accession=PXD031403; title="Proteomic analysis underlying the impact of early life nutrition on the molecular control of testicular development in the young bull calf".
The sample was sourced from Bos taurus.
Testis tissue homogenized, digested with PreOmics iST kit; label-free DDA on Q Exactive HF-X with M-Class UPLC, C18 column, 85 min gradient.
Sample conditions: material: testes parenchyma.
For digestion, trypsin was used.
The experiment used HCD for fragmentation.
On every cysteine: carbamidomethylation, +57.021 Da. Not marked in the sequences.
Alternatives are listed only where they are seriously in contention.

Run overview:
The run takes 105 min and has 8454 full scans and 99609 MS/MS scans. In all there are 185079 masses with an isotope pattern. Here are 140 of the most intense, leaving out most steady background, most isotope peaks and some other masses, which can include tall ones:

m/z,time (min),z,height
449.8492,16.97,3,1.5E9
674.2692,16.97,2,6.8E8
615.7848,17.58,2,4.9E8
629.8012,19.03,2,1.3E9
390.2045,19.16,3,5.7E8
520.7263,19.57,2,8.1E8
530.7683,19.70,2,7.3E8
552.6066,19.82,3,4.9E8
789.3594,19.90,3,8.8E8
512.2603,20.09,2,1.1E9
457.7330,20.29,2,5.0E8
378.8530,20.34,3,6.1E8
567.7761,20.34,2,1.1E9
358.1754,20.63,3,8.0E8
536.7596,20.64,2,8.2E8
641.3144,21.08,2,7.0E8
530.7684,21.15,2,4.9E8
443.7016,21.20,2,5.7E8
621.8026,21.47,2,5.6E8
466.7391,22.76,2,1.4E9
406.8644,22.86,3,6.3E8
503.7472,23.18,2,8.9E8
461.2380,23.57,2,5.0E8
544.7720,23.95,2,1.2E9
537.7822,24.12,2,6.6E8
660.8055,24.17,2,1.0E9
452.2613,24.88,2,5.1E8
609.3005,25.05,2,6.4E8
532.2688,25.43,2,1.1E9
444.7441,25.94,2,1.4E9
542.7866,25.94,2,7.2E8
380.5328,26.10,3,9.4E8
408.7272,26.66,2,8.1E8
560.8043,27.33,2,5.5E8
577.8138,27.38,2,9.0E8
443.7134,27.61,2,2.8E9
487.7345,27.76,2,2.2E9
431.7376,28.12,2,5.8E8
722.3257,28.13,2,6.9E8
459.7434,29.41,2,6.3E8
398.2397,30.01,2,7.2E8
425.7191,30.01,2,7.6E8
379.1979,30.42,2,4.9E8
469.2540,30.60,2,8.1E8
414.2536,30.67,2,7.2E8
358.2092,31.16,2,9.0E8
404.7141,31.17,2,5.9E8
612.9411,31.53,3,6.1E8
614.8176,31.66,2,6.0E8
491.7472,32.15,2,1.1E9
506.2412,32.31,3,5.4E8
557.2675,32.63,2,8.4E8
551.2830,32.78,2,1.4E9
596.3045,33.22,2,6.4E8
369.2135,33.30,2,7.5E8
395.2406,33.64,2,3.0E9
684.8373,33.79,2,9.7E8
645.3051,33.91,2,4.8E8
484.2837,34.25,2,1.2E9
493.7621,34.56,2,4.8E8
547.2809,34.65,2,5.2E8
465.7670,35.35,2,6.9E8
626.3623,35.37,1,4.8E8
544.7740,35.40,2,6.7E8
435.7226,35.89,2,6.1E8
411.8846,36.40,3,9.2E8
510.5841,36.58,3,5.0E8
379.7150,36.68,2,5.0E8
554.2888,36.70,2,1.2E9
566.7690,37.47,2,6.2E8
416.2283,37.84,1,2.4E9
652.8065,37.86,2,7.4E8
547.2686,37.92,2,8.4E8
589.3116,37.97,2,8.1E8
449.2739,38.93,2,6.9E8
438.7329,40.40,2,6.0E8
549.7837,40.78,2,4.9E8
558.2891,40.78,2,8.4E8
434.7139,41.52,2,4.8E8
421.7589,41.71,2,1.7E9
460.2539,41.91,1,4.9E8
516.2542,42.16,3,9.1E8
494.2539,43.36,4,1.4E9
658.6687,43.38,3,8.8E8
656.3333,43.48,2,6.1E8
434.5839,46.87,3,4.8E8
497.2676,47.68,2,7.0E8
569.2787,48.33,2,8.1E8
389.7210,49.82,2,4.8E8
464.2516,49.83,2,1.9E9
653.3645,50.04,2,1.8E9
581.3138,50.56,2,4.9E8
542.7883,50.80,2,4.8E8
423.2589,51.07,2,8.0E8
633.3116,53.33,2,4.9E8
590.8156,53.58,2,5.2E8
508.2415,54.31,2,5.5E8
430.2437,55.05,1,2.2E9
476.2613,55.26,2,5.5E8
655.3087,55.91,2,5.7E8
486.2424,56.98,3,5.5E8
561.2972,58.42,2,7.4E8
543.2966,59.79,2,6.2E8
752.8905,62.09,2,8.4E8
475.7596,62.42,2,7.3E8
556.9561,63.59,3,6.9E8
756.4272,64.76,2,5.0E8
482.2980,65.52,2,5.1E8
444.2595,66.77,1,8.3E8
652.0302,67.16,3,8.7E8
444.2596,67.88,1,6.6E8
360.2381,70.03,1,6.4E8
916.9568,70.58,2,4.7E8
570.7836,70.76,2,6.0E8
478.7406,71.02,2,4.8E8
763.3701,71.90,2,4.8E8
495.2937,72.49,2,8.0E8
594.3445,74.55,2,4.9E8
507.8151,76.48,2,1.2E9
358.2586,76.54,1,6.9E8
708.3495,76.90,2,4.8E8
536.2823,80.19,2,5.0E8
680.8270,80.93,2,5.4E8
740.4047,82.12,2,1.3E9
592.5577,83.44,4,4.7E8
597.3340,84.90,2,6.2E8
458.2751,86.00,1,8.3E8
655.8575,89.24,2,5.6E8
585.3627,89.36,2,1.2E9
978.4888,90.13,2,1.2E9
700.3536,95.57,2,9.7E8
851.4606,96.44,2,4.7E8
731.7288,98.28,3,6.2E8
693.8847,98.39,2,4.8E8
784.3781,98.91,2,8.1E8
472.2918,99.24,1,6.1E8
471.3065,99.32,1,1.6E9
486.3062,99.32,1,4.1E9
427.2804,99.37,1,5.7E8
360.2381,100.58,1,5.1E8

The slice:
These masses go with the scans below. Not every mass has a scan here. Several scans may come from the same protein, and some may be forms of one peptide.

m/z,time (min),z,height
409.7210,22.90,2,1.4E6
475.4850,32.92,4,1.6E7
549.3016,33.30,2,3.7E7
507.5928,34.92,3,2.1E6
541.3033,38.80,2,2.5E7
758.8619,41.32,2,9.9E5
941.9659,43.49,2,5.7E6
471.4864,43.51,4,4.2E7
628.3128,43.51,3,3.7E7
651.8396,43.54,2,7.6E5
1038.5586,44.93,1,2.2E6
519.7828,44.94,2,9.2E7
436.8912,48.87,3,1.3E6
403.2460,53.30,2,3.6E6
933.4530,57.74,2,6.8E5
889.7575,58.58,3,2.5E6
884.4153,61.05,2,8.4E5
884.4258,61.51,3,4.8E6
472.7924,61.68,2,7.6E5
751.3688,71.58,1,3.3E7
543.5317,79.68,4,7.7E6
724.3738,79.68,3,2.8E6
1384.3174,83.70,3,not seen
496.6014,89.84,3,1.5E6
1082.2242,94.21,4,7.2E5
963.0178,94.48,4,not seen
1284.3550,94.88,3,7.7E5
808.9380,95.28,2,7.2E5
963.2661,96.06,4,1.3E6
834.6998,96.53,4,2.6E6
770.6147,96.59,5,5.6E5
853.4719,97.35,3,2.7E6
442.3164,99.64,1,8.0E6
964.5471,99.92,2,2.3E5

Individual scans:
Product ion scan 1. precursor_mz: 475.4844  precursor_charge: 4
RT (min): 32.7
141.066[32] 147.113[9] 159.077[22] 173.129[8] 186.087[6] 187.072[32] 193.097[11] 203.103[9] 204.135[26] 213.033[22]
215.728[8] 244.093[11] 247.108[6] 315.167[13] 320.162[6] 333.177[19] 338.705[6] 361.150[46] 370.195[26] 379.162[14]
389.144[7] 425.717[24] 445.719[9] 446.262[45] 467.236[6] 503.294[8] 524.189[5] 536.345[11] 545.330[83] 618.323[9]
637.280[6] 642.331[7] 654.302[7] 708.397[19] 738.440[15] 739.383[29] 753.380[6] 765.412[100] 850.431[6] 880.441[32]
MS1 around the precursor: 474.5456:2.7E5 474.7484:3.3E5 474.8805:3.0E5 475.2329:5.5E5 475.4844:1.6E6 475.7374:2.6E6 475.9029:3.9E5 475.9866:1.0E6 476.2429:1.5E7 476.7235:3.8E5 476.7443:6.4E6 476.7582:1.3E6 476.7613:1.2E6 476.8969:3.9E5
Assignments: 642.331: y6 | 739.383: y7 | 370.195: y7^2 | 654.302: b5 | 850.431: y8-18 | 425.717: y8-18^2 | 524.189: b4-17 | 637.280: b5-17
ID: QHM[Oxidation]QLLYTEPGATHTR (0.60); else something else (0.40)
From: Collagen type XVIII alpha 1 chain (COL18A1, F1N6W9), if the peptide is right

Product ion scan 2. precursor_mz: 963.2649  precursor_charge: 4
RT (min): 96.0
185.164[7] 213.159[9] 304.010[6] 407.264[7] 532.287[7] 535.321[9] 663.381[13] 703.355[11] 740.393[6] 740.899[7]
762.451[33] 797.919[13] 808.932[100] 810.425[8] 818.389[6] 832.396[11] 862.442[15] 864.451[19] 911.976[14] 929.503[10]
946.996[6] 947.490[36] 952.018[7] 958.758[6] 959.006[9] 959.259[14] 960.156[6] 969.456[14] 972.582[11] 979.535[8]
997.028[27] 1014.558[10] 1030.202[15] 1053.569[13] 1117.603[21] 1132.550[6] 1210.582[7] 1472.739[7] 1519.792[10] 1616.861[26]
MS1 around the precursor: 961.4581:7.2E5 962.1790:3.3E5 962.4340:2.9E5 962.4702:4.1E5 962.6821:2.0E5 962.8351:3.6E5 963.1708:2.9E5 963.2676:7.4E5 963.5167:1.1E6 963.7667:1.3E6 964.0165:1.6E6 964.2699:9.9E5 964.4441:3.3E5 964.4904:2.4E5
Assignments: 532.287: y4 | 703.355: y6 | 832.396: y7 | 969.456: y8 | 1210.582: y10 | 1519.792: y13 | 1616.861: y14 | 808.932: y14^2 | 929.503: y16^2 | 1014.558: y18^2 | 960.156: y26^3 | 1030.202: y28^3 | 213.159: b2 | 663.381: b6 | 762.451: b7 | 972.582: b9 | 535.321: b10^2 | 740.393: b14^2 | 797.919: b15^2 | 862.442: b16^2 | 911.976: b17^2 | 947.490: b18^2 | 997.028: b19^2 | 1053.569: b20^2 | 1117.603: b21^2 | 864.451: y15-17^2 | 185.164: a2 | 958.758: precursor-18^4 | 959.006: precursor-17^4 | 407.264: internal VPLP | 740.899: b14^2 isotope | 959.259: precursor-17^4 isotope
ID: VLLEAHVPLPHGTDN[Deamidated]EVAVLQPPLVQLHEGNPYPR (0.85); else something else (0.15)
From: Collagen type XVIII alpha 1 chain (COL18A1, F1N6W9)

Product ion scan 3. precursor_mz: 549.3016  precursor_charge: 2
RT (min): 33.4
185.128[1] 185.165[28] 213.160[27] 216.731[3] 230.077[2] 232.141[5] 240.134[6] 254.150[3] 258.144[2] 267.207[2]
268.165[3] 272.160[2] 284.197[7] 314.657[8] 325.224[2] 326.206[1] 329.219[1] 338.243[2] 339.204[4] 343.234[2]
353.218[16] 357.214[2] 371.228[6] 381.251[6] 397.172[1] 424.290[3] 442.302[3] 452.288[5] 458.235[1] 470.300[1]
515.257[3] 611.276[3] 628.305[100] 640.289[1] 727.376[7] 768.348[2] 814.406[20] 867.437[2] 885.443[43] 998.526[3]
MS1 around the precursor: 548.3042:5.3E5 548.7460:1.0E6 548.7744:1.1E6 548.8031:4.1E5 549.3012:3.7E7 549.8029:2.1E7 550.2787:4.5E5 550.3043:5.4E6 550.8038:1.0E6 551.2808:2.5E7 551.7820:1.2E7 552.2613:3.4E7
Assignments: 232.141: y2 | 458.235: y4 | 515.257: y5 | 628.305: y6 | 314.657: y6^2 | 727.376: y7 | 814.406: y8 | 885.443: y9 | 998.526: y10 | 213.160: b2 | 284.197: b3 | 371.228: b4 | 470.300: b5 | 611.276: y6-17 | 867.437: y9-18 | 353.218: b4-18 | 452.288: b5-18 | 185.165: a2 | 343.234: a4 | 442.302: a5 | 185.128: internal LA | 240.134: internal ASV-18 | 254.150: internal LAS-18 | 258.144: internal ASV | 272.160: internal LAS | 397.172: internal P[Oxidation]GPE
ID: VLASVP[Oxidation]GPEGR (0.90)
From: Collagen type XVIII alpha 1 chain (COL18A1, F1N6W9)

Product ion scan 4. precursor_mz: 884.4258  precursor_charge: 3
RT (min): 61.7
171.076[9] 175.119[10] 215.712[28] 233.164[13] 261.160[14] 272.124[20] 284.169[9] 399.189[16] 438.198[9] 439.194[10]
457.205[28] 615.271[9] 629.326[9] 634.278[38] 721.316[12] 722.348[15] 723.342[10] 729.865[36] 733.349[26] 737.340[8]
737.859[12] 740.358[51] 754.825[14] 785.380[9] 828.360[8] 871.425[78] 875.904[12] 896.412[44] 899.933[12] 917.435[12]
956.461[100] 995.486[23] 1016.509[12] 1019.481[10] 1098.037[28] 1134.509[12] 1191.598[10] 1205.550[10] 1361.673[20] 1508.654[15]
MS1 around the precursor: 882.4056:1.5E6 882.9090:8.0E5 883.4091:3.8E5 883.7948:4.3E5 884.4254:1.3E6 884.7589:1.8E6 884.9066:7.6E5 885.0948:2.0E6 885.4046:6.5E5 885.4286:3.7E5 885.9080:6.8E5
Assignments: 175.119: y1 | 634.278: y5 | 733.349: y6 | 896.412: y7 | 995.486: y8 | 1191.598: y10 | 1361.673: y12 | 729.865: y13^2 | 871.425: y16^2 | 899.933: y17^2 | 956.461: y18^2 | 1098.037: y21^2 | 272.124: b3 | 457.205: b5 | 740.358: b8 | 439.194: b5-18 | 722.348: b8-18 | 171.076: internal P[Oxidation]G | 438.198: internal P[Oxidation]GPP[Oxidation]G | 629.326: internal P[Oxidation]GPVVY
ID: DGVGQP[Oxidation]GLP[Oxidation]GP[Oxidation]P[Oxidation]GPP[Oxidation]GPVVYVSEQDR (0.55); else DGVGQP[Oxidation]GLP[Oxidation]GPP[Oxidation]GP[Oxidation]P[Oxidation]GPVVYVSEQDR (0.15); else something else (0.30)
The site of the modification is ambiguous.
From: Collagen type XVIII alpha 1 chain (COL18A1, F1N6W9), if the peptide is right

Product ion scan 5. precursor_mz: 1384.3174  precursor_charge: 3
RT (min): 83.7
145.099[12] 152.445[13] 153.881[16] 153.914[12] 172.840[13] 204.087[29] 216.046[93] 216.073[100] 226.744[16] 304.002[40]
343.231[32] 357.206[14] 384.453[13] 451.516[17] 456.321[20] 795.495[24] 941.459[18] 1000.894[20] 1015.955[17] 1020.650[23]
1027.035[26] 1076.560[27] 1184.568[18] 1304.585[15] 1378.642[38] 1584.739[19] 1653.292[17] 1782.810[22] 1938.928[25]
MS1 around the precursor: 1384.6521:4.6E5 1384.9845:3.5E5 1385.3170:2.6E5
Assignments: 343.231: y3 | 456.321: y4 | 795.495: y7 | 1020.650: y9 | 941.459: y16^2 | 1938.928: y17 | 1184.568: b10 | 1378.642: precursor-17^3
ID: LQAYLEEHAEEEANEEDVLGDETEEEEPKPLELPVK (0.60); else something else (0.40)
From: SAP domain-containing ribonucleoprotein (CIP29, Q2TBX1), if the peptide is right

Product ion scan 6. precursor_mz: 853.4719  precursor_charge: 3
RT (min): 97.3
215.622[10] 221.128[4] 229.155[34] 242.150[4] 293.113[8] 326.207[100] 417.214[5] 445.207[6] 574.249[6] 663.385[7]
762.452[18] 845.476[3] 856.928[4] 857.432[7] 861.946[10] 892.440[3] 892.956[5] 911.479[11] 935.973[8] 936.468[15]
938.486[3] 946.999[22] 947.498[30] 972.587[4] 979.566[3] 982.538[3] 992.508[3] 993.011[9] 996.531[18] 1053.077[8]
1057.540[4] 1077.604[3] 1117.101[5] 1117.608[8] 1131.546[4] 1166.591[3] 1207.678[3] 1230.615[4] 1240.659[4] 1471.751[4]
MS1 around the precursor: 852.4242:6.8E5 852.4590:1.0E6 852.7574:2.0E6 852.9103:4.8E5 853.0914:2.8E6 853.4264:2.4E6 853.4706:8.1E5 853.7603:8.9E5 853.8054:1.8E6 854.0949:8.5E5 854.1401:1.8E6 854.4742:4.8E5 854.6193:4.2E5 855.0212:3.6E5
Against scan 2, the neutral mass is about 1291.64 Da lighter. Recurring here: that scan's b6, b7 and b9.
Assignments: 229.155: y2 | 326.207: y3 | 663.385: b6 | 762.452: b7 | 972.587: b9 | 861.946: b16^2 | 911.479: b17^2 | 946.999: b18^2 | 996.531: b19^2 | 1053.077: b20^2 | 1117.101: b21^2 | 1471.751: y14-18 | 938.486: b18-17^2 | 242.150: internal LQ | 947.498: b18^2 isotope | 1117.608: b21^2 isotope
ID: VLLEAHVPLPHGTDNEVAVLQPPL (0.90)
From: Collagen type XVIII alpha 1 chain (COL18A1, F1N6W9)

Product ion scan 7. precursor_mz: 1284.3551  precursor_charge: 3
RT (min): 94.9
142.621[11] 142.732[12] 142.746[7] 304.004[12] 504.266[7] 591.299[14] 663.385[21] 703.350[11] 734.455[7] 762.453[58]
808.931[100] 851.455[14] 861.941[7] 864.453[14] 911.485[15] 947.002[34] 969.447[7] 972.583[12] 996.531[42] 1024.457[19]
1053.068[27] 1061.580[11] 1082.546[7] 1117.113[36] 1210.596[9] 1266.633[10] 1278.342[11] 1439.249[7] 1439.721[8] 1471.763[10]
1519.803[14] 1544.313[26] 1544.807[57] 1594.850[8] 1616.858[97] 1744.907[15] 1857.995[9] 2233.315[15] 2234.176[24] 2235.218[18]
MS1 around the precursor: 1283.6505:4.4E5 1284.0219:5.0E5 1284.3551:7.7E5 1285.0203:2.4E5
Assignments: 703.350: y6 | 969.447: y8 | 1082.546: y9 | 1210.596: y10 | 1519.803: y13 | 1616.858: y14 | 808.931: y14^2 | 1744.907: y15 | 1857.995: y16 | 1439.249: y26^2 | 1544.313: y28^2 | 663.385: b6 | 762.453: b7 | 972.583: b9 | 861.941: b16^2 | 911.485: b17^2 | 947.002: b18^2 | 996.531: b19^2 | 1053.068: b20^2 | 1117.113: b21^2 | 864.453: y15-17^2 | 734.455: a7 | 1544.807: y28^2 isotope
ID: VLLEAHVPLPHGTDNEVAVLQPPLVQLHEGNPYPR as its M+2 isotope (0.90)
From: Collagen type XVIII alpha 1 chain (COL18A1, F1N6W9)

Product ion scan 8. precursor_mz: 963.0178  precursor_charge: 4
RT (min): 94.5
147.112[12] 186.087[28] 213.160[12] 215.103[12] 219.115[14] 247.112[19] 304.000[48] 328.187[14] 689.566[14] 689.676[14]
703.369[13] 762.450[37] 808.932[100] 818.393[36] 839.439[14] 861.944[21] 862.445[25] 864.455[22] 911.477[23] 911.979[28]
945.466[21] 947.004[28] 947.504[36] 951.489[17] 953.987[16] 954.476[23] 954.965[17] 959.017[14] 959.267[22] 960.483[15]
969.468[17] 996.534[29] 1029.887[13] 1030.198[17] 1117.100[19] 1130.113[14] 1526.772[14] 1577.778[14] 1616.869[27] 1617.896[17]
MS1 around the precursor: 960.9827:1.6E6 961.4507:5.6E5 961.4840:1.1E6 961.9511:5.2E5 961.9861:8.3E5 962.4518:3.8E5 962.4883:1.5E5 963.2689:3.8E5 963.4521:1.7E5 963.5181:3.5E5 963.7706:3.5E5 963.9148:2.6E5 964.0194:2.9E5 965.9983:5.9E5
Relative to scan 2, this peptide measures about 0.99 Da lighter. Shared peaks include scan 2's b2, b7, y8, y14 and y14^2. Moved by the same mass, divided by the ion's charge: scan 2's b16^2 to 861.944, b17^2 to 911.477, b18^2 to 947.004, b19^2 to 996.534, b21^2 to 1117.100.
Assignments: 969.468: y8 | 1616.869: y14 | 808.932: y14^2 | 1029.887: y28^3 | 213.160: b2 | 762.450: b7 | 861.944: b16^2 | 911.477: b17^2 | 947.004: b18^2 | 996.534: b19^2 | 1117.100: b21^2 | 703.369: y12-17^2 | 864.455: y15-17^2 | 862.445: b16^2 isotope | 911.979: b17^2 isotope | 947.504: b18^2 isotope
ID: VLLEAHVPLPHGTDNEVAVLQPPLVQLHEGNPYPR (0.60); else something else (0.40)
From: Collagen type XVIII alpha 1 chain (COL18A1, F1N6W9), if the peptide is right

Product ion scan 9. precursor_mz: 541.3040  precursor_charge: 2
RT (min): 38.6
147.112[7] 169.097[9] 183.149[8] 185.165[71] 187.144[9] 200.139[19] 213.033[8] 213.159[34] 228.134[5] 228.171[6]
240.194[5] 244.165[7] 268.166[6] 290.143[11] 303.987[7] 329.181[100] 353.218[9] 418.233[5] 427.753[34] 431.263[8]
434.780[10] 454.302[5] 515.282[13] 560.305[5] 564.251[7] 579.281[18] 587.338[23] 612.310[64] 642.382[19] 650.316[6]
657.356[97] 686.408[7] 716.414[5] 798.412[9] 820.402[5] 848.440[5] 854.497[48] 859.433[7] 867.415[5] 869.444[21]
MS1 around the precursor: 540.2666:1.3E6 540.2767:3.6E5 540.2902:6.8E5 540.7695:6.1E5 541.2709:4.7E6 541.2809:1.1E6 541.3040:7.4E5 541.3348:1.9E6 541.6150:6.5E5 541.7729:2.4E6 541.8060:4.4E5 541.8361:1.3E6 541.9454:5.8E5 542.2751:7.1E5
Against scan 3, this peptide measures about 16.00 Da lighter. The peaks in common include scan 3's b2. Moved by the same mass: that scan's y6 to 612.310, y8 to 798.412, y9 to 869.444.
Assignments: 612.310: y6 | 798.412: y8 | 869.444: y9 | 213.159: b2 | 353.218: b4-18 | 185.165: a2
ID: VLASVPGPEGR (0.90)
From: Collagen type XVIII alpha 1 chain (COL18A1, F1N6W9)

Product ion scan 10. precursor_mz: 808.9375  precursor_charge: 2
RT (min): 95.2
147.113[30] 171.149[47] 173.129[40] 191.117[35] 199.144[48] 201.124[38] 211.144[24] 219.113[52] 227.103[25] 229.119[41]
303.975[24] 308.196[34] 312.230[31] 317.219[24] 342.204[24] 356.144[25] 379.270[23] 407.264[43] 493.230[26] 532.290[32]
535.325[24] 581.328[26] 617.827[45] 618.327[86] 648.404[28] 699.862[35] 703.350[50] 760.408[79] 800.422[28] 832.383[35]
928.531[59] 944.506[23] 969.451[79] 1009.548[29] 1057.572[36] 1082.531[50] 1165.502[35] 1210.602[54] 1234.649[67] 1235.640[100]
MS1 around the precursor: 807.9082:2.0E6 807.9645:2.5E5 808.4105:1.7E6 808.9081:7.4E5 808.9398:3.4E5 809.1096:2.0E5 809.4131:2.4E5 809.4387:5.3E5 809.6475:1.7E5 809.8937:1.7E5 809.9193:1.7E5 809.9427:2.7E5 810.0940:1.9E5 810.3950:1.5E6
Relative to scan 2, the neutral mass is about 2233.17 Da lighter. The peaks in common include that scan's y4, y6, y7, y8 and y10.
Assignments: 532.290: y4 | 703.350: y6 | 832.383: y7 | 969.451: y8 | 1082.531: y9 | 1210.602: y10 | 760.408: y13^2 | 308.196: b3 | 407.264: b4 | 535.325: b5 | 648.404: b6 | 379.270: a4 | 800.422: precursor-17^2
ID: PPLVQLHEGNPYPR (0.90)
From: Collagen type XVIII alpha 1 chain (COL18A1, F1N6W9)

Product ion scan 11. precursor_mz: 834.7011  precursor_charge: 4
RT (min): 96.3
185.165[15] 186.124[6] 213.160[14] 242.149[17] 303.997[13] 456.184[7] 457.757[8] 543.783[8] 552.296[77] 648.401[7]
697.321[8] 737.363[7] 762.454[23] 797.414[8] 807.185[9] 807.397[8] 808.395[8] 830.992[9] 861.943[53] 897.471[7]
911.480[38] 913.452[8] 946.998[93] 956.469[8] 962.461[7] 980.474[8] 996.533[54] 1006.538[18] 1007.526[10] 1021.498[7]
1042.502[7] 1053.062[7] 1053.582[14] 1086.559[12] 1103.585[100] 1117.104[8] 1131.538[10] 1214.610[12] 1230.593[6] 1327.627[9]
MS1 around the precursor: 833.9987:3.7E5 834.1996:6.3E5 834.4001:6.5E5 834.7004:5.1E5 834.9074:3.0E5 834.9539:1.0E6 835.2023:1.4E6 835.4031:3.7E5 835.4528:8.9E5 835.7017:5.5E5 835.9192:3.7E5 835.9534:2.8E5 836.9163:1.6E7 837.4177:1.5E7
Relative to scan 6, this peptide measures about 777.38 Da heavier. The peaks in common include scan 6's b7, b16^2, b17^2, b18^2, b19^2 and b21^2. Shifted by that mass: that scan's y2 to 1006.538 (y9 here), y3 to 1103.585 (y10 here).
Assignments: 456.184: y4 | 697.321: y6 | 1006.538: y9 | 1103.585: y10 | 552.296: y10^2 | 213.160: b2 | 762.454: b7 | 861.943: b16^2 | 911.480: b17^2 | 946.998: b18^2 | 996.533: b19^2 | 1117.104: b21^2 | 1086.559: y10-17 | 543.783: y10-17^2 | 1214.610: y11-17 | 185.165: a2 | 242.149: internal LQ
ID: VLLEAHVPLPHGTDNEVAVLQPPLVQLHEGN (0.90)
From: Collagen type XVIII alpha 1 chain (COL18A1, F1N6W9)

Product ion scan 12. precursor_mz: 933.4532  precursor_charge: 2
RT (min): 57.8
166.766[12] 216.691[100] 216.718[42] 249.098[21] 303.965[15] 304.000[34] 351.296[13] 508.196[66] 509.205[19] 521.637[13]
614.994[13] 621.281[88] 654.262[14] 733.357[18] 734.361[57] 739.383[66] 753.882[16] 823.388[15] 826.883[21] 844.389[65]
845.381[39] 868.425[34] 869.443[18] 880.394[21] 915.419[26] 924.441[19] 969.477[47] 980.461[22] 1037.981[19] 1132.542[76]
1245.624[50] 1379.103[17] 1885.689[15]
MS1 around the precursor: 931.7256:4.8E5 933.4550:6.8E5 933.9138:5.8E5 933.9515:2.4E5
Assignments: 739.383: y7 | 868.425: y8 | 969.477: y9 | 1132.542: y10 | 1245.624: y11 | 249.098: b2 | 508.196: b4 | 621.281: b5 | 734.361: b6 | 880.394: b7-17 | 980.461: b8-18 | 924.441: precursor-18^2
ID: [Gln->pyro-Glu]-QHMQLLYTEPGATHTR (0.90)
From: Collagen type XVIII alpha 1 chain (COL18A1, F1N6W9)

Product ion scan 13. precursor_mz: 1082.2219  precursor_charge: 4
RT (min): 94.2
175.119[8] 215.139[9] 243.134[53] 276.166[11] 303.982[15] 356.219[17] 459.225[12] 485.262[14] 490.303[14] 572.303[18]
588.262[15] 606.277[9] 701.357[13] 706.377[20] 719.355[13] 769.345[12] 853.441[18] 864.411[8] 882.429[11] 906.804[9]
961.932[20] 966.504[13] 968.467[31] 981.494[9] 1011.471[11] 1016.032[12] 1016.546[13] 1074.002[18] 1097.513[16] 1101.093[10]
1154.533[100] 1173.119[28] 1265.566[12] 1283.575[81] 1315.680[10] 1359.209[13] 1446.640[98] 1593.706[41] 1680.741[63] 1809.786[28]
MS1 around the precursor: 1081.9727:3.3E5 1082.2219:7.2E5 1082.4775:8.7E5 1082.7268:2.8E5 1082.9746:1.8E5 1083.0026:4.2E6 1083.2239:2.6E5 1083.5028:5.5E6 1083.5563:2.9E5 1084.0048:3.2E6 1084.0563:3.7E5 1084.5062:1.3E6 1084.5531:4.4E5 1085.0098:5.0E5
Assignments: 175.119: y1 | 966.504: y17^2 | 1016.032: y18^2 | 1101.093: y20^2 | 1173.119: y22^2 | 1315.680: y25^2 | 1359.209: y26^2
ID: QCQDEDEDDDDDGASGDLGSGLVETQEHLREELGAPLGPR as its M+1 isotope (0.55); else something else (0.45)
From: Collagen type XVIII alpha 1 chain (COL18A1, F1N6W9), if the peptide is right

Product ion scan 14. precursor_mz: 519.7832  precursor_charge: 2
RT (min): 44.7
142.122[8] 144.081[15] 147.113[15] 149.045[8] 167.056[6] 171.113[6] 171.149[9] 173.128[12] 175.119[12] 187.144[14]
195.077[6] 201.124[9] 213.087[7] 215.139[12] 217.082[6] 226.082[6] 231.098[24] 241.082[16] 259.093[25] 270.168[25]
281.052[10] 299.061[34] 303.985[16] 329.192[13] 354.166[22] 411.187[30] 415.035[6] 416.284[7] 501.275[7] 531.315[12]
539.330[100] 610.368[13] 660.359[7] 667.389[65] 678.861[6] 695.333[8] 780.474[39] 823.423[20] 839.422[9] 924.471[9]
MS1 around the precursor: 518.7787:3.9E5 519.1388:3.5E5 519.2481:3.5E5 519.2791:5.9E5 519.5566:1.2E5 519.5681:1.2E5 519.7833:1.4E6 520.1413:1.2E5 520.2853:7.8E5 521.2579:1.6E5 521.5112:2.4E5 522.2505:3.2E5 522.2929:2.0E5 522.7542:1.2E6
Assignments: 175.119: y1 | 329.192: y3 | 539.330: y5 | 270.168: y5^2 | 610.368: y6 | 667.389: y7 | 780.474: y8 | 259.093: b2 | 241.082: b2-18 | 354.166: b3-18 | 411.187: b4-18 | 231.098: a2 | 171.113: internal LG
ID: EELGAPLGPR (0.99)
From: Collagen type XVIII alpha 1 chain (COL18A1, F1N6W9)

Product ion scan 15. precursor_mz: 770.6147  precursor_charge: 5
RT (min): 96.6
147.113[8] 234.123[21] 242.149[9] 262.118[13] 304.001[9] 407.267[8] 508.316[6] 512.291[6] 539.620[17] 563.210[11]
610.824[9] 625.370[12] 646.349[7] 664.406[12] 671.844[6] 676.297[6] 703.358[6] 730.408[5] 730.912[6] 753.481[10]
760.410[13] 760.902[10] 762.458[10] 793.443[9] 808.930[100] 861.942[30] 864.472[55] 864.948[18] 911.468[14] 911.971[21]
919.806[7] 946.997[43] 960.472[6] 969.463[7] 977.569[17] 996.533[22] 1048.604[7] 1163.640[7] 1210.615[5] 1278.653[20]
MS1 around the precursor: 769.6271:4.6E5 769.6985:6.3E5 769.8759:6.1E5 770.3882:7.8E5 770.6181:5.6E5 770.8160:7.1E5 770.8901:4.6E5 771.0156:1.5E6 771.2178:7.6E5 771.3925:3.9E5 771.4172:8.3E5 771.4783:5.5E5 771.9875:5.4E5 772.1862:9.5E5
Against scan 2, the neutral mass is about 0.99 Da lighter. Shared peaks include that scan's b7, y6, y8 and y14^2. Moved by the same mass, divided by the ion's charge: scan 2's b16^2 to 861.942, b17^2 to 911.468, b18^2 to 946.997, b19^2 to 996.533.
Assignments: 703.358: y6 | 969.463: y8 | 1210.615: y10 | 760.410: y13^2 | 808.930: y14^2 | 539.620: y14^3 | 762.458: b7 | 861.942: b16^2 | 911.468: b17^2 | 946.997: b18^2 | 996.533: b19^2 | 508.316: b5-18 | 242.149: internal LQ | 911.971: b17^2 isotope
ID: VLLEAHVPLPHGTDNEVAVLQPPLVQLHEGNPYPR (0.90)
From: Collagen type XVIII alpha 1 chain (COL18A1, F1N6W9)
Apparently also in the isolation window: NFDDAIAEGVTFIK (2+, m/z 770.39): 147.113: y1 | 262.118: b2 | 407.267: y3 | 563.210: b5 | 664.406: y6 | 676.297: b6 | 793.443: y7 | 977.569: y9 | 1048.604: y10 | 1163.640: y11 | 1278.653: y12

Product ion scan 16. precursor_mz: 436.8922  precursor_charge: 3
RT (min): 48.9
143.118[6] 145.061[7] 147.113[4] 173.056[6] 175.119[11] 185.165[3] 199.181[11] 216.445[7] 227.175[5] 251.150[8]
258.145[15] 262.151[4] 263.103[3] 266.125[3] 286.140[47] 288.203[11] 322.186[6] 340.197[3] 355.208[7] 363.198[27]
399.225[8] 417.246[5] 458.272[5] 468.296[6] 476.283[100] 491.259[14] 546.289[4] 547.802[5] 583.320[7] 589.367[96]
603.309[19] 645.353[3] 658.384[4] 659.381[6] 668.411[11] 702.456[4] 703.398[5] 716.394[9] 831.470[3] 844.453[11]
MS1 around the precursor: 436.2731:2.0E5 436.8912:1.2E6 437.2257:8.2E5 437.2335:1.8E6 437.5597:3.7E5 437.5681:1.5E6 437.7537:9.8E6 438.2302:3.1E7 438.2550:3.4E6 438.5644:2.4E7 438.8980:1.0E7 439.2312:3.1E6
Assignments: 147.113: y1 | 355.208: y3 | 468.296: y4 | 668.411: y6 | 831.470: y7 | 263.103: b2
ID: FDNTYSLIHAK (0.90)
From: SEC14 like lipid binding 4 (SEC14L4, A0A3Q1LYF4)

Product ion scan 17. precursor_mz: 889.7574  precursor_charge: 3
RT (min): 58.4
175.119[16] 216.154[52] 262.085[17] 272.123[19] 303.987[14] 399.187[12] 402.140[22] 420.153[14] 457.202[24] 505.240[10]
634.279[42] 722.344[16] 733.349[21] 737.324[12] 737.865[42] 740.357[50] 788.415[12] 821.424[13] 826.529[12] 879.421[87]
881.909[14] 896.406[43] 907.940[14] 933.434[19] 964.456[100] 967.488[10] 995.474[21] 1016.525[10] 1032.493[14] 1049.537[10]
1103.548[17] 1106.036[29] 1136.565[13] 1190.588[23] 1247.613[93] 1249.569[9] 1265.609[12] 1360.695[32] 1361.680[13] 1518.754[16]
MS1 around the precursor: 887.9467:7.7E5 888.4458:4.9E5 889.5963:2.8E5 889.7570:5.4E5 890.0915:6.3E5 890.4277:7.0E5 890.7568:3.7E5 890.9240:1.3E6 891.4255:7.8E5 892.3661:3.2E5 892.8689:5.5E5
Assignments: 175.119: y1 | 634.279: y5 | 733.349: y6 | 896.406: y7 | 995.474: y8 | 1361.680: y12 | 737.865: y13^2 | 879.421: y16^2 | 907.940: y17^2 | 964.456: y18^2 | 1106.036: y21^2 | 272.123: b3 | 457.202: b5 | 740.357: b8 | 722.344: b8-18
ID: DGVGQP[Oxidation]GLP[Oxidation]GP[Oxidation]P[Oxidation]GP[Oxidation]P[Oxidation]GPVVYVSEQDR (0.30); else DGVGQP[Oxidation]GLP[Oxidation]GP[Oxidation]P[Oxidation]GPP[Oxidation]GP[Oxidation]VVYVSEQDR (0.05); else something else (0.65)
The site of the modification is ambiguous.
From: Collagen type XVIII alpha 1 chain (COL18A1, F1N6W9), if the peptide is right

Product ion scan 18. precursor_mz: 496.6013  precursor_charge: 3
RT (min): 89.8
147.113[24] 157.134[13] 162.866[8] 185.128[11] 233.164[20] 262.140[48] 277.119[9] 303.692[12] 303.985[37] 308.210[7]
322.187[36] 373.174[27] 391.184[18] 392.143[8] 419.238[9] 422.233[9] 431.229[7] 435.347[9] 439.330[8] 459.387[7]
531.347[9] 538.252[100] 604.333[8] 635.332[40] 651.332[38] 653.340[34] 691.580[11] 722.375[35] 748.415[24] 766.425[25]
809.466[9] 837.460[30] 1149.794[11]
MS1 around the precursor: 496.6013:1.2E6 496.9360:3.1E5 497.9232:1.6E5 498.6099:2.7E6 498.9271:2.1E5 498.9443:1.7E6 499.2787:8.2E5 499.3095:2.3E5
Assignments: 147.113: y1 | 262.140: y2 | 391.184: y3 | 538.252: y4 | 651.332: y5 | 722.375: y6 | 185.128: b2 | 322.187: b3 | 419.238: b4 | 653.340: b6 | 766.425: b7 | 837.460: b8 | 373.174: y3-18 | 635.332: b6-18 | 748.415: b7-18 | 157.134: a2 | 809.466: a8 | 277.119: internal FE | 392.143: internal FED
ID: LAHPFSLAIFEDK (0.99)
From: Low-density lipoprotein receptor (LDLR, P01131)

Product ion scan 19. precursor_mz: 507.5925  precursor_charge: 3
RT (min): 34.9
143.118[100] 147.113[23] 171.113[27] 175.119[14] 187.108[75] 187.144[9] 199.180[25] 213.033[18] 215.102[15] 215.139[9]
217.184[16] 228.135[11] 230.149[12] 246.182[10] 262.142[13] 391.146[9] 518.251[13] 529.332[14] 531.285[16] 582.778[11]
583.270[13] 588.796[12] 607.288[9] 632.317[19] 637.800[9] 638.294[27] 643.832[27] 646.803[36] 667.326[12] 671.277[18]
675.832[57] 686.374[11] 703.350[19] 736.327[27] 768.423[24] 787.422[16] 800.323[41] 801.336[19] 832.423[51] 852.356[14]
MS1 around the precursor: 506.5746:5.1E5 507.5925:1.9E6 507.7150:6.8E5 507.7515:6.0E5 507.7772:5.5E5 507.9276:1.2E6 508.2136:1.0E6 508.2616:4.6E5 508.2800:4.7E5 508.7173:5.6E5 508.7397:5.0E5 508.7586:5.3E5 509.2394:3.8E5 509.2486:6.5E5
Assignments: 147.113: y1 | 262.142: y2 | 832.423: y7 | 531.285: y9^2 | 588.796: y10^2 | 632.317: y11^2 | 675.832: y12^2 | 171.113: b2 | 768.423: y7-64 | 643.832: y12-64^2 | 143.118: a2 | 230.149: a3 | 391.146: internal SSDT
ID: GLSSDTKPM[Oxidation]VNLDK (0.99)
From: SAP domain-containing ribonucleoprotein (CIP29, Q2TBX1)

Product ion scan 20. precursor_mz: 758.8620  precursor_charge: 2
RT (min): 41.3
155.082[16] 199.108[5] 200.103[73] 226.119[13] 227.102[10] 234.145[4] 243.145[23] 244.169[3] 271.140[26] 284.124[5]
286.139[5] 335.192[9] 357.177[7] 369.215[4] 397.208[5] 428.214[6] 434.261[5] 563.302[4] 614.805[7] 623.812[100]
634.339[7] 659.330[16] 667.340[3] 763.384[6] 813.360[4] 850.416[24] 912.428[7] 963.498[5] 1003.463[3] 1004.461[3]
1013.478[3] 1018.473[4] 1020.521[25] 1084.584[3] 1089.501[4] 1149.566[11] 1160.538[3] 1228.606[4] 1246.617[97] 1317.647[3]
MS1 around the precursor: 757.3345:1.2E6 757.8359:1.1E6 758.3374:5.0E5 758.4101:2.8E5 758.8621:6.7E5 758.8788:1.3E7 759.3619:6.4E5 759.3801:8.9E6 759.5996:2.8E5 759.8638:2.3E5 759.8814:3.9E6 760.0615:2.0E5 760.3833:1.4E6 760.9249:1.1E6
Assignments: 244.169: y2 | 1018.473: y10 | 1089.501: y11 | 1160.538: y12 | 286.139: b3 | 357.177: b4 | 428.214: b5
ID: [Acetyl]-ATAAAASASEAEAEPK (0.90)
From: Spliceosome associated factor 3, U4/U6 recycling protein (SART3, A0ABI0NTJ2)

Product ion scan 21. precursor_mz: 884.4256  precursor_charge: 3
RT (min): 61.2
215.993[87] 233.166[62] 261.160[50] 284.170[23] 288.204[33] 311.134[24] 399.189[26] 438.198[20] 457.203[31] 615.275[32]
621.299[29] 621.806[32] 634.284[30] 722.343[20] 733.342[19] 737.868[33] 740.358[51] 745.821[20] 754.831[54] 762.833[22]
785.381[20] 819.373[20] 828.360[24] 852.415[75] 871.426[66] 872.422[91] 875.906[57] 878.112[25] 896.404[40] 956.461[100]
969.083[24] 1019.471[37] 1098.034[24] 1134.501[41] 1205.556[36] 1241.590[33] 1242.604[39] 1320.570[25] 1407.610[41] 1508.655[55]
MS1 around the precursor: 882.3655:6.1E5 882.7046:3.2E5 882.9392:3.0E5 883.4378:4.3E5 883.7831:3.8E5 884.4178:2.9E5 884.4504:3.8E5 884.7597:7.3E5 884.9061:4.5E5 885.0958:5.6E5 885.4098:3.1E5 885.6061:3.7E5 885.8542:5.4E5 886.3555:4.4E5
Assignments: 634.284: y5 | 733.342: y6 | 896.404: y7 | 737.868: y13^2 | 871.426: y16^2 | 956.461: y18^2 | 1098.034: y21^2 | 457.203: b5 | 740.358: b8 | 311.134: b4-18 | 722.343: b8-18 | 438.198: internal P[Oxidation]GPP[Oxidation]G
ID: DGVGQP[Oxidation]GLP[Oxidation]GPP[Oxidation]GPP[Oxidation]GP[Oxidation]VVYVSEQDR (0.15); else DGVGQP[Oxidation]GLP[Oxidation]GPP[Oxidation]GP[Oxidation]P[Oxidation]GPVVYVSEQDR (0.15); else something else (0.70)
The site of the modification is ambiguous.
From: Collagen type XVIII alpha 1 chain (COL18A1, F1N6W9), if the peptide is right

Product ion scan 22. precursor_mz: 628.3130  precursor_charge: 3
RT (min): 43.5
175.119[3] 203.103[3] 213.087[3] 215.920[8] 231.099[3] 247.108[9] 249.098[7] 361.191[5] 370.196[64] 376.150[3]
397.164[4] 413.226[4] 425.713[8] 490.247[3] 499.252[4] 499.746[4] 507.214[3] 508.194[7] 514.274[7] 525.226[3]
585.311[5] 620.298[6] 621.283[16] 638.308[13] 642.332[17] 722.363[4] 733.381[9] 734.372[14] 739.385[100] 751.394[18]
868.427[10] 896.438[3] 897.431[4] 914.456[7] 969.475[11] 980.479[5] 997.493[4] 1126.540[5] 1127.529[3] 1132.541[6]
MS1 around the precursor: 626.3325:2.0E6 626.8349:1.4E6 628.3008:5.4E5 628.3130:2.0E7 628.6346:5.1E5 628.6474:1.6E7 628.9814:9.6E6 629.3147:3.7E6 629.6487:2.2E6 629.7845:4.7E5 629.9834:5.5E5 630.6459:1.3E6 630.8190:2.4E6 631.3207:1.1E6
Against scan 12, this peptide measures about 17.03 Da heavier. Shared peaks include that scan's y7, y8, y9 and y10. Shifted by that mass: scan 12's b4 to 525.226, b5 to 638.308, b6 to 751.394.
Assignments: 175.119: y1 | 413.226: y3 | 514.274: y4 | 585.311: y5 | 642.332: y6 | 739.385: y7 | 370.196: y7^2 | 868.427: y8 | 969.475: y9 | 1132.541: y10 | 397.164: b3 | 525.226: b4 | 638.308: b5 | 751.394: b6 | 914.456: b7 | 722.363: y7-17 | 361.191: y7-18^2 | 425.713: y8-18^2 | 249.098: b2-17 | 507.214: b4-18 | 508.194: b4-17 | 620.298: b5-18 | 621.283: b5-17 | 733.381: b6-18 | 734.372: b6-17 | 896.438: b7-18 | 897.431: b7-17 | 997.493: b8-18 | 499.252: b8-18^2 | 499.746: b8-17^2 | 1126.540: b9-18 | 1127.529: b9-17 | 203.103: internal TE-28 | 213.087: internal TE-18 | 231.099: internal TE
ID: QHMQLLYTEPGATHTR (0.99)
From: Collagen type XVIII alpha 1 chain (COL18A1, F1N6W9)

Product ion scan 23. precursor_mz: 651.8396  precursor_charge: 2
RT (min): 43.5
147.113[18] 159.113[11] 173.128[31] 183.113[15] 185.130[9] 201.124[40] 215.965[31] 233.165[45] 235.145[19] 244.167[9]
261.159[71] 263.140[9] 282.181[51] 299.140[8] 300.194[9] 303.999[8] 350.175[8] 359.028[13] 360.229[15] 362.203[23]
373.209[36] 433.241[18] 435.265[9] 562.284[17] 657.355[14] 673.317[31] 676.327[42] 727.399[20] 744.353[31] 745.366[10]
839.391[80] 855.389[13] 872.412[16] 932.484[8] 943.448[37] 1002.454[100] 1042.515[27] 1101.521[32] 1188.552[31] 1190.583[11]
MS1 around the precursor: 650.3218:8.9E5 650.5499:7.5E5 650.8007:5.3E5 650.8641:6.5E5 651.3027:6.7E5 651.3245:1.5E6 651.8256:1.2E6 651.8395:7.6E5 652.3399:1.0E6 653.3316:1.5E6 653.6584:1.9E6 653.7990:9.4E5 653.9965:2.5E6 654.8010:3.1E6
Assignments: 147.113: y1 | 373.209: y3 | 673.317: y7 | 744.353: y8 | 872.412: y9 | 943.448: y10 | 1042.515: y11 | 261.159: b2 | 360.229: b3 | 855.389: y9-17 | 233.165: a2
ID: LFVAQAGGADPEK (0.99)
From: Collagen type XVIII alpha 1 chain (COL18A1, F1N6W9)
Apparently also in the isolation window: ISVYYNEATGGK (2+, m/z 651.32): 201.124: b2 | 300.194: b3 | 362.203: y4 | 433.241: y5 | 562.284: y6 | 676.327: y7 | 839.391: y8 | 1002.454: y9 | 1101.521: y10 | 1188.552: y11

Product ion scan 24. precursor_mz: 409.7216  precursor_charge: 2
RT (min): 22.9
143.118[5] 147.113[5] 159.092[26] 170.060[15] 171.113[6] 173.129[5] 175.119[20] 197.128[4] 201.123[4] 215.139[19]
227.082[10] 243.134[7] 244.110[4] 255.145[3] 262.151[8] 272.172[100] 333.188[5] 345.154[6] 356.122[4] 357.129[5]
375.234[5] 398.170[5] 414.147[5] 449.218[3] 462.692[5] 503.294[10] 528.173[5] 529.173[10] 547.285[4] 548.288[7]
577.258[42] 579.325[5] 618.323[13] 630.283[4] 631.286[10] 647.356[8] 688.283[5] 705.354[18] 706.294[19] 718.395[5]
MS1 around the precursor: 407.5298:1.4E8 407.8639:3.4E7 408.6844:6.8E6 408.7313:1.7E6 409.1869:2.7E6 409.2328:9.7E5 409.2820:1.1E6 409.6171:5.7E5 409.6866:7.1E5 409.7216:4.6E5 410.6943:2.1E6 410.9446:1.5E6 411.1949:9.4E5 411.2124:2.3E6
Assignments: 175.119: y1 | 262.151: y2 | 375.234: y3 | 503.294: y4 | 618.323: y5 | 705.354: y6 | 201.123: b2 | 173.129: a2
ID: LSDQLSR (0.98)
From: Zinc finger protein 518B (ZNF518B, A0A3Q1M9T7)

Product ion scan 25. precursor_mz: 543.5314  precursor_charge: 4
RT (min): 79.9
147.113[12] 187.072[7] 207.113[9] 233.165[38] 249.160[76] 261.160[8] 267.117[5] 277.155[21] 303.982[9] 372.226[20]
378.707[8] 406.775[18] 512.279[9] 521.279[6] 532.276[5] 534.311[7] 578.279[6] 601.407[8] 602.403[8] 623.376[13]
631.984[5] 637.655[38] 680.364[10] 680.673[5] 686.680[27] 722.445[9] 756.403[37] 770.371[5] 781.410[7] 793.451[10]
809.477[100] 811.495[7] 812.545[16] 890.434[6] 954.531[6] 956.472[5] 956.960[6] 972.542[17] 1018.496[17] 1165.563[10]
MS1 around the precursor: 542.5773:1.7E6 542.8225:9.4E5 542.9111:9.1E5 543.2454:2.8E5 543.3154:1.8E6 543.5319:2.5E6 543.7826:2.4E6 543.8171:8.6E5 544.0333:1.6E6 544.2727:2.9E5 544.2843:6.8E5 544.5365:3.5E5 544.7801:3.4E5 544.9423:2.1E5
Assignments: 147.113: y1 | 372.226: y3 | 756.403: y6 | 378.707: y6^2 | 781.410: y13^2 | 521.279: y13^3 | 637.655: y16^3 | 686.680: y17^3 | 261.160: b2 | 233.165: a2
ID: IFSFDGRDVLQHPTWPQK (0.90)
From: Collagen type XVIII alpha 1 chain (COL18A1, F1N6W9)
Apparently also in the isolation window: LYSVSYLLK (2+, m/z 543.32): 277.155: b2 | 623.376: y5 | 722.445: y6 | 809.477: y7 | 972.542: y8

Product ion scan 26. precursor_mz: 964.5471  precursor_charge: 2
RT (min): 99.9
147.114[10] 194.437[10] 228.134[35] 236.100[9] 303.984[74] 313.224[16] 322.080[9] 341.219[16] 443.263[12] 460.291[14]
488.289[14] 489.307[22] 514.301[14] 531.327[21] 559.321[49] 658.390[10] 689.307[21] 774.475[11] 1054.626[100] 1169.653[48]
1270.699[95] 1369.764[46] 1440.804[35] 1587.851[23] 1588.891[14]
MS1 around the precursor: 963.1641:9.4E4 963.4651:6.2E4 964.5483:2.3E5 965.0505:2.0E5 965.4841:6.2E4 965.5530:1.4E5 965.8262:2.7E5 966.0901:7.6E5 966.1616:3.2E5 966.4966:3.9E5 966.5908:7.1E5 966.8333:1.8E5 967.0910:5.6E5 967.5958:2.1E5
Assignments: 147.114: y1 | 489.307: y5 | 1054.626: y11 | 1169.653: y12 | 1270.699: y13 | 1369.764: y14 | 1440.804: y15 | 1587.851: y16 | 228.134: b3 | 341.219: b4 | 488.289: b5 | 559.321: b6 | 658.390: b7 | 313.224: a4 | 460.291: a5 | 531.327: a6
ID: AGVLFAVTDPAQAVVSVGVK (0.90)
From: Collagen type XVIII alpha 1 chain (COL18A1, F1N6W9)

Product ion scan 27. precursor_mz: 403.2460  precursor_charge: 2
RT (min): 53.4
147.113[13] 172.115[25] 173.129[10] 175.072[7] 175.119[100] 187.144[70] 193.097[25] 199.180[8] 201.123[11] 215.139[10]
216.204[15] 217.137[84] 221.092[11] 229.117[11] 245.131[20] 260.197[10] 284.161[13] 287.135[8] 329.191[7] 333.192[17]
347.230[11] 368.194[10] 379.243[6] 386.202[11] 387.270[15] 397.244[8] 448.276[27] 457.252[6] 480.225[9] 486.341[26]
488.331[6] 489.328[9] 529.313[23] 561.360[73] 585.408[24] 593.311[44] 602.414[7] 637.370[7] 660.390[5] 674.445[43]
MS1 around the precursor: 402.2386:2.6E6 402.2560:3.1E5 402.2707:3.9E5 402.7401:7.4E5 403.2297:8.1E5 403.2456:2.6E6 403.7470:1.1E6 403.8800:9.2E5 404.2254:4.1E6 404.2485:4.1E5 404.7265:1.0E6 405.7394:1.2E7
Assignments: 147.113: y1 | 260.197: y2 | 347.230: y3 | 448.276: y4 | 561.360: y5 | 674.445: y6 | 245.131: b2 | 217.137: a2
ID: MLITSIK (0.99)
From: Inositol monophosphatase 1 (IMPA1, P20456)

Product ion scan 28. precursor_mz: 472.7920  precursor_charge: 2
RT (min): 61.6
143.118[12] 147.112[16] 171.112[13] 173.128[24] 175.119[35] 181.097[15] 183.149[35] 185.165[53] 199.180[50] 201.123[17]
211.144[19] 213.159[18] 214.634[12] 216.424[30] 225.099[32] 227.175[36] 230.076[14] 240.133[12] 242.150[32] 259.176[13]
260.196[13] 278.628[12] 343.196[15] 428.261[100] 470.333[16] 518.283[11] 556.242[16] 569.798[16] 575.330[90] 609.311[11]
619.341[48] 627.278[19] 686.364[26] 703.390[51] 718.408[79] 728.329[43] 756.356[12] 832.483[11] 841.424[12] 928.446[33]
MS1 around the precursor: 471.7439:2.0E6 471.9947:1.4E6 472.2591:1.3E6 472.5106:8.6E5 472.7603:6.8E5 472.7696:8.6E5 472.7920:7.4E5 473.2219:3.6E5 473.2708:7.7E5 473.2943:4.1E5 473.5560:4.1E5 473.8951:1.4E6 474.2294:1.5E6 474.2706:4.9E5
Assignments: 175.119: y1 | 619.341: y5 | 718.408: y6 | 227.175: b2 | 199.180: a2
ID: LLVTELTR (0.95)
From: HAUS augmin like complex subunit 4 (HAUS4, E1BKA4)

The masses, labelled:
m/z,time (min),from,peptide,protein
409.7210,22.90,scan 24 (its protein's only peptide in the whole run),LSDQLSR,ZNF518B (rests on one peptide)
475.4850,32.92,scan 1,QHM[Oxidation]QLLYTEPGATHTR (uncertain),"COL18A1, if the peptide is right"
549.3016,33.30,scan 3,VLASVP[Oxidation]GPEGR,COL18A1
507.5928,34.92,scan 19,GLSSDTKPM[Oxidation]VNLDK,CIP29
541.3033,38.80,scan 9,VLASVPGPEGR,COL18A1
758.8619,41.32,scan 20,[Acetyl]-ATAAAASASEAEAEPK,SART3
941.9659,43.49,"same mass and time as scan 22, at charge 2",QHMQLLYTEPGATHTR,COL18A1
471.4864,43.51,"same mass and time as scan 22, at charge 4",QHMQLLYTEPGATHTR,COL18A1
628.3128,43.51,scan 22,QHMQLLYTEPGATHTR,COL18A1
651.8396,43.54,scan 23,LFVAQAGGADPEK,COL18A1
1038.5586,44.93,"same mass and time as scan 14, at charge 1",EELGAPLGPR,COL18A1
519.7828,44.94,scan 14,EELGAPLGPR,COL18A1
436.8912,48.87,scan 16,FDNTYSLIHAK,SEC14L4
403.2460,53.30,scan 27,MLITSIK,IMPA1
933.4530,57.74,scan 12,[Gln->pyro-Glu]-QHMQLLYTEPGATHTR,COL18A1
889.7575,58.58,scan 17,DGVGQP[Oxidation]GLP[Oxidation]GP[Oxidation]P[Oxidation]GP[Oxidation]P[Oxidation]GPVVYVSEQDR (only a guess),"COL18A1, if the peptide is right"
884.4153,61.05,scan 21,DGVGQP[Oxidation]GLP[Oxidation]GPP[Oxidation]GPP[Oxidation]GP[Oxidation]VVYVSEQDR (only a guess),"COL18A1, if the peptide is right"
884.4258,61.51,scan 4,DGVGQP[Oxidation]GLP[Oxidation]GP[Oxidation]P[Oxidation]GPP[Oxidation]GPVVYVSEQDR (uncertain),"COL18A1, if the peptide is right"
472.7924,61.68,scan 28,LLVTELTR,HAUS4
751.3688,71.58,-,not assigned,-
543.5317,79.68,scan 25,IFSFDGRDVLQHPTWPQK,COL18A1
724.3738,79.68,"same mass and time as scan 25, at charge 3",IFSFDGRDVLQHPTWPQK,COL18A1
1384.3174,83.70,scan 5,LQAYLEEHAEEEANEEDVLGDETEEEEPKPLELPVK (uncertain),"CIP29, if the peptide is right"
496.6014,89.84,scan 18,LAHPFSLAIFEDK,LDLR
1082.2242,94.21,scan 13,QCQDEDEDDDDDGASGDLGSGLVETQEHLREELGAPLGPR as its M+1 isotope (uncertain),"COL18A1, if the peptide is right"
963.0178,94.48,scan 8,VLLEAHVPLPHGTDNEVAVLQPPLVQLHEGNPYPR (uncertain),"COL18A1, if the peptide is right"
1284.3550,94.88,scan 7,VLLEAHVPLPHGTDNEVAVLQPPLVQLHEGNPYPR as its M+2 isotope,COL18A1
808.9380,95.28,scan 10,PPLVQLHEGNPYPR,COL18A1
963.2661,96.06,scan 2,VLLEAHVPLPHGTDN[Deamidated]EVAVLQPPLVQLHEGNPYPR,COL18A1
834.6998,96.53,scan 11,VLLEAHVPLPHGTDNEVAVLQPPLVQLHEGN,COL18A1
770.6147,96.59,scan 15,VLLEAHVPLPHGTDNEVAVLQPPLVQLHEGNPYPR,COL18A1
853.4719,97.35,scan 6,VLLEAHVPLPHGTDNEVAVLQPPL,COL18A1
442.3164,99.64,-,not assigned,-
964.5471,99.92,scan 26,AGVLFAVTDPAQAVVSVGVK,COL18A1

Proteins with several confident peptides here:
- Scans 2, 3, 6, 7, 9, 10, 11, 12, 14, 15, 22, 23, 25 and 26: 10 peptides of Collagen type XVIII alpha 1 chain (COL18A1, F1N6W9). These scans cover residues 538-557, 566-581, 636-648, 698-707, 1145-1155, 1492-1526 and 1677-1694 of its 1761 residues. Scans 1, 4, 8, 13, 17 and 21 may belong here too.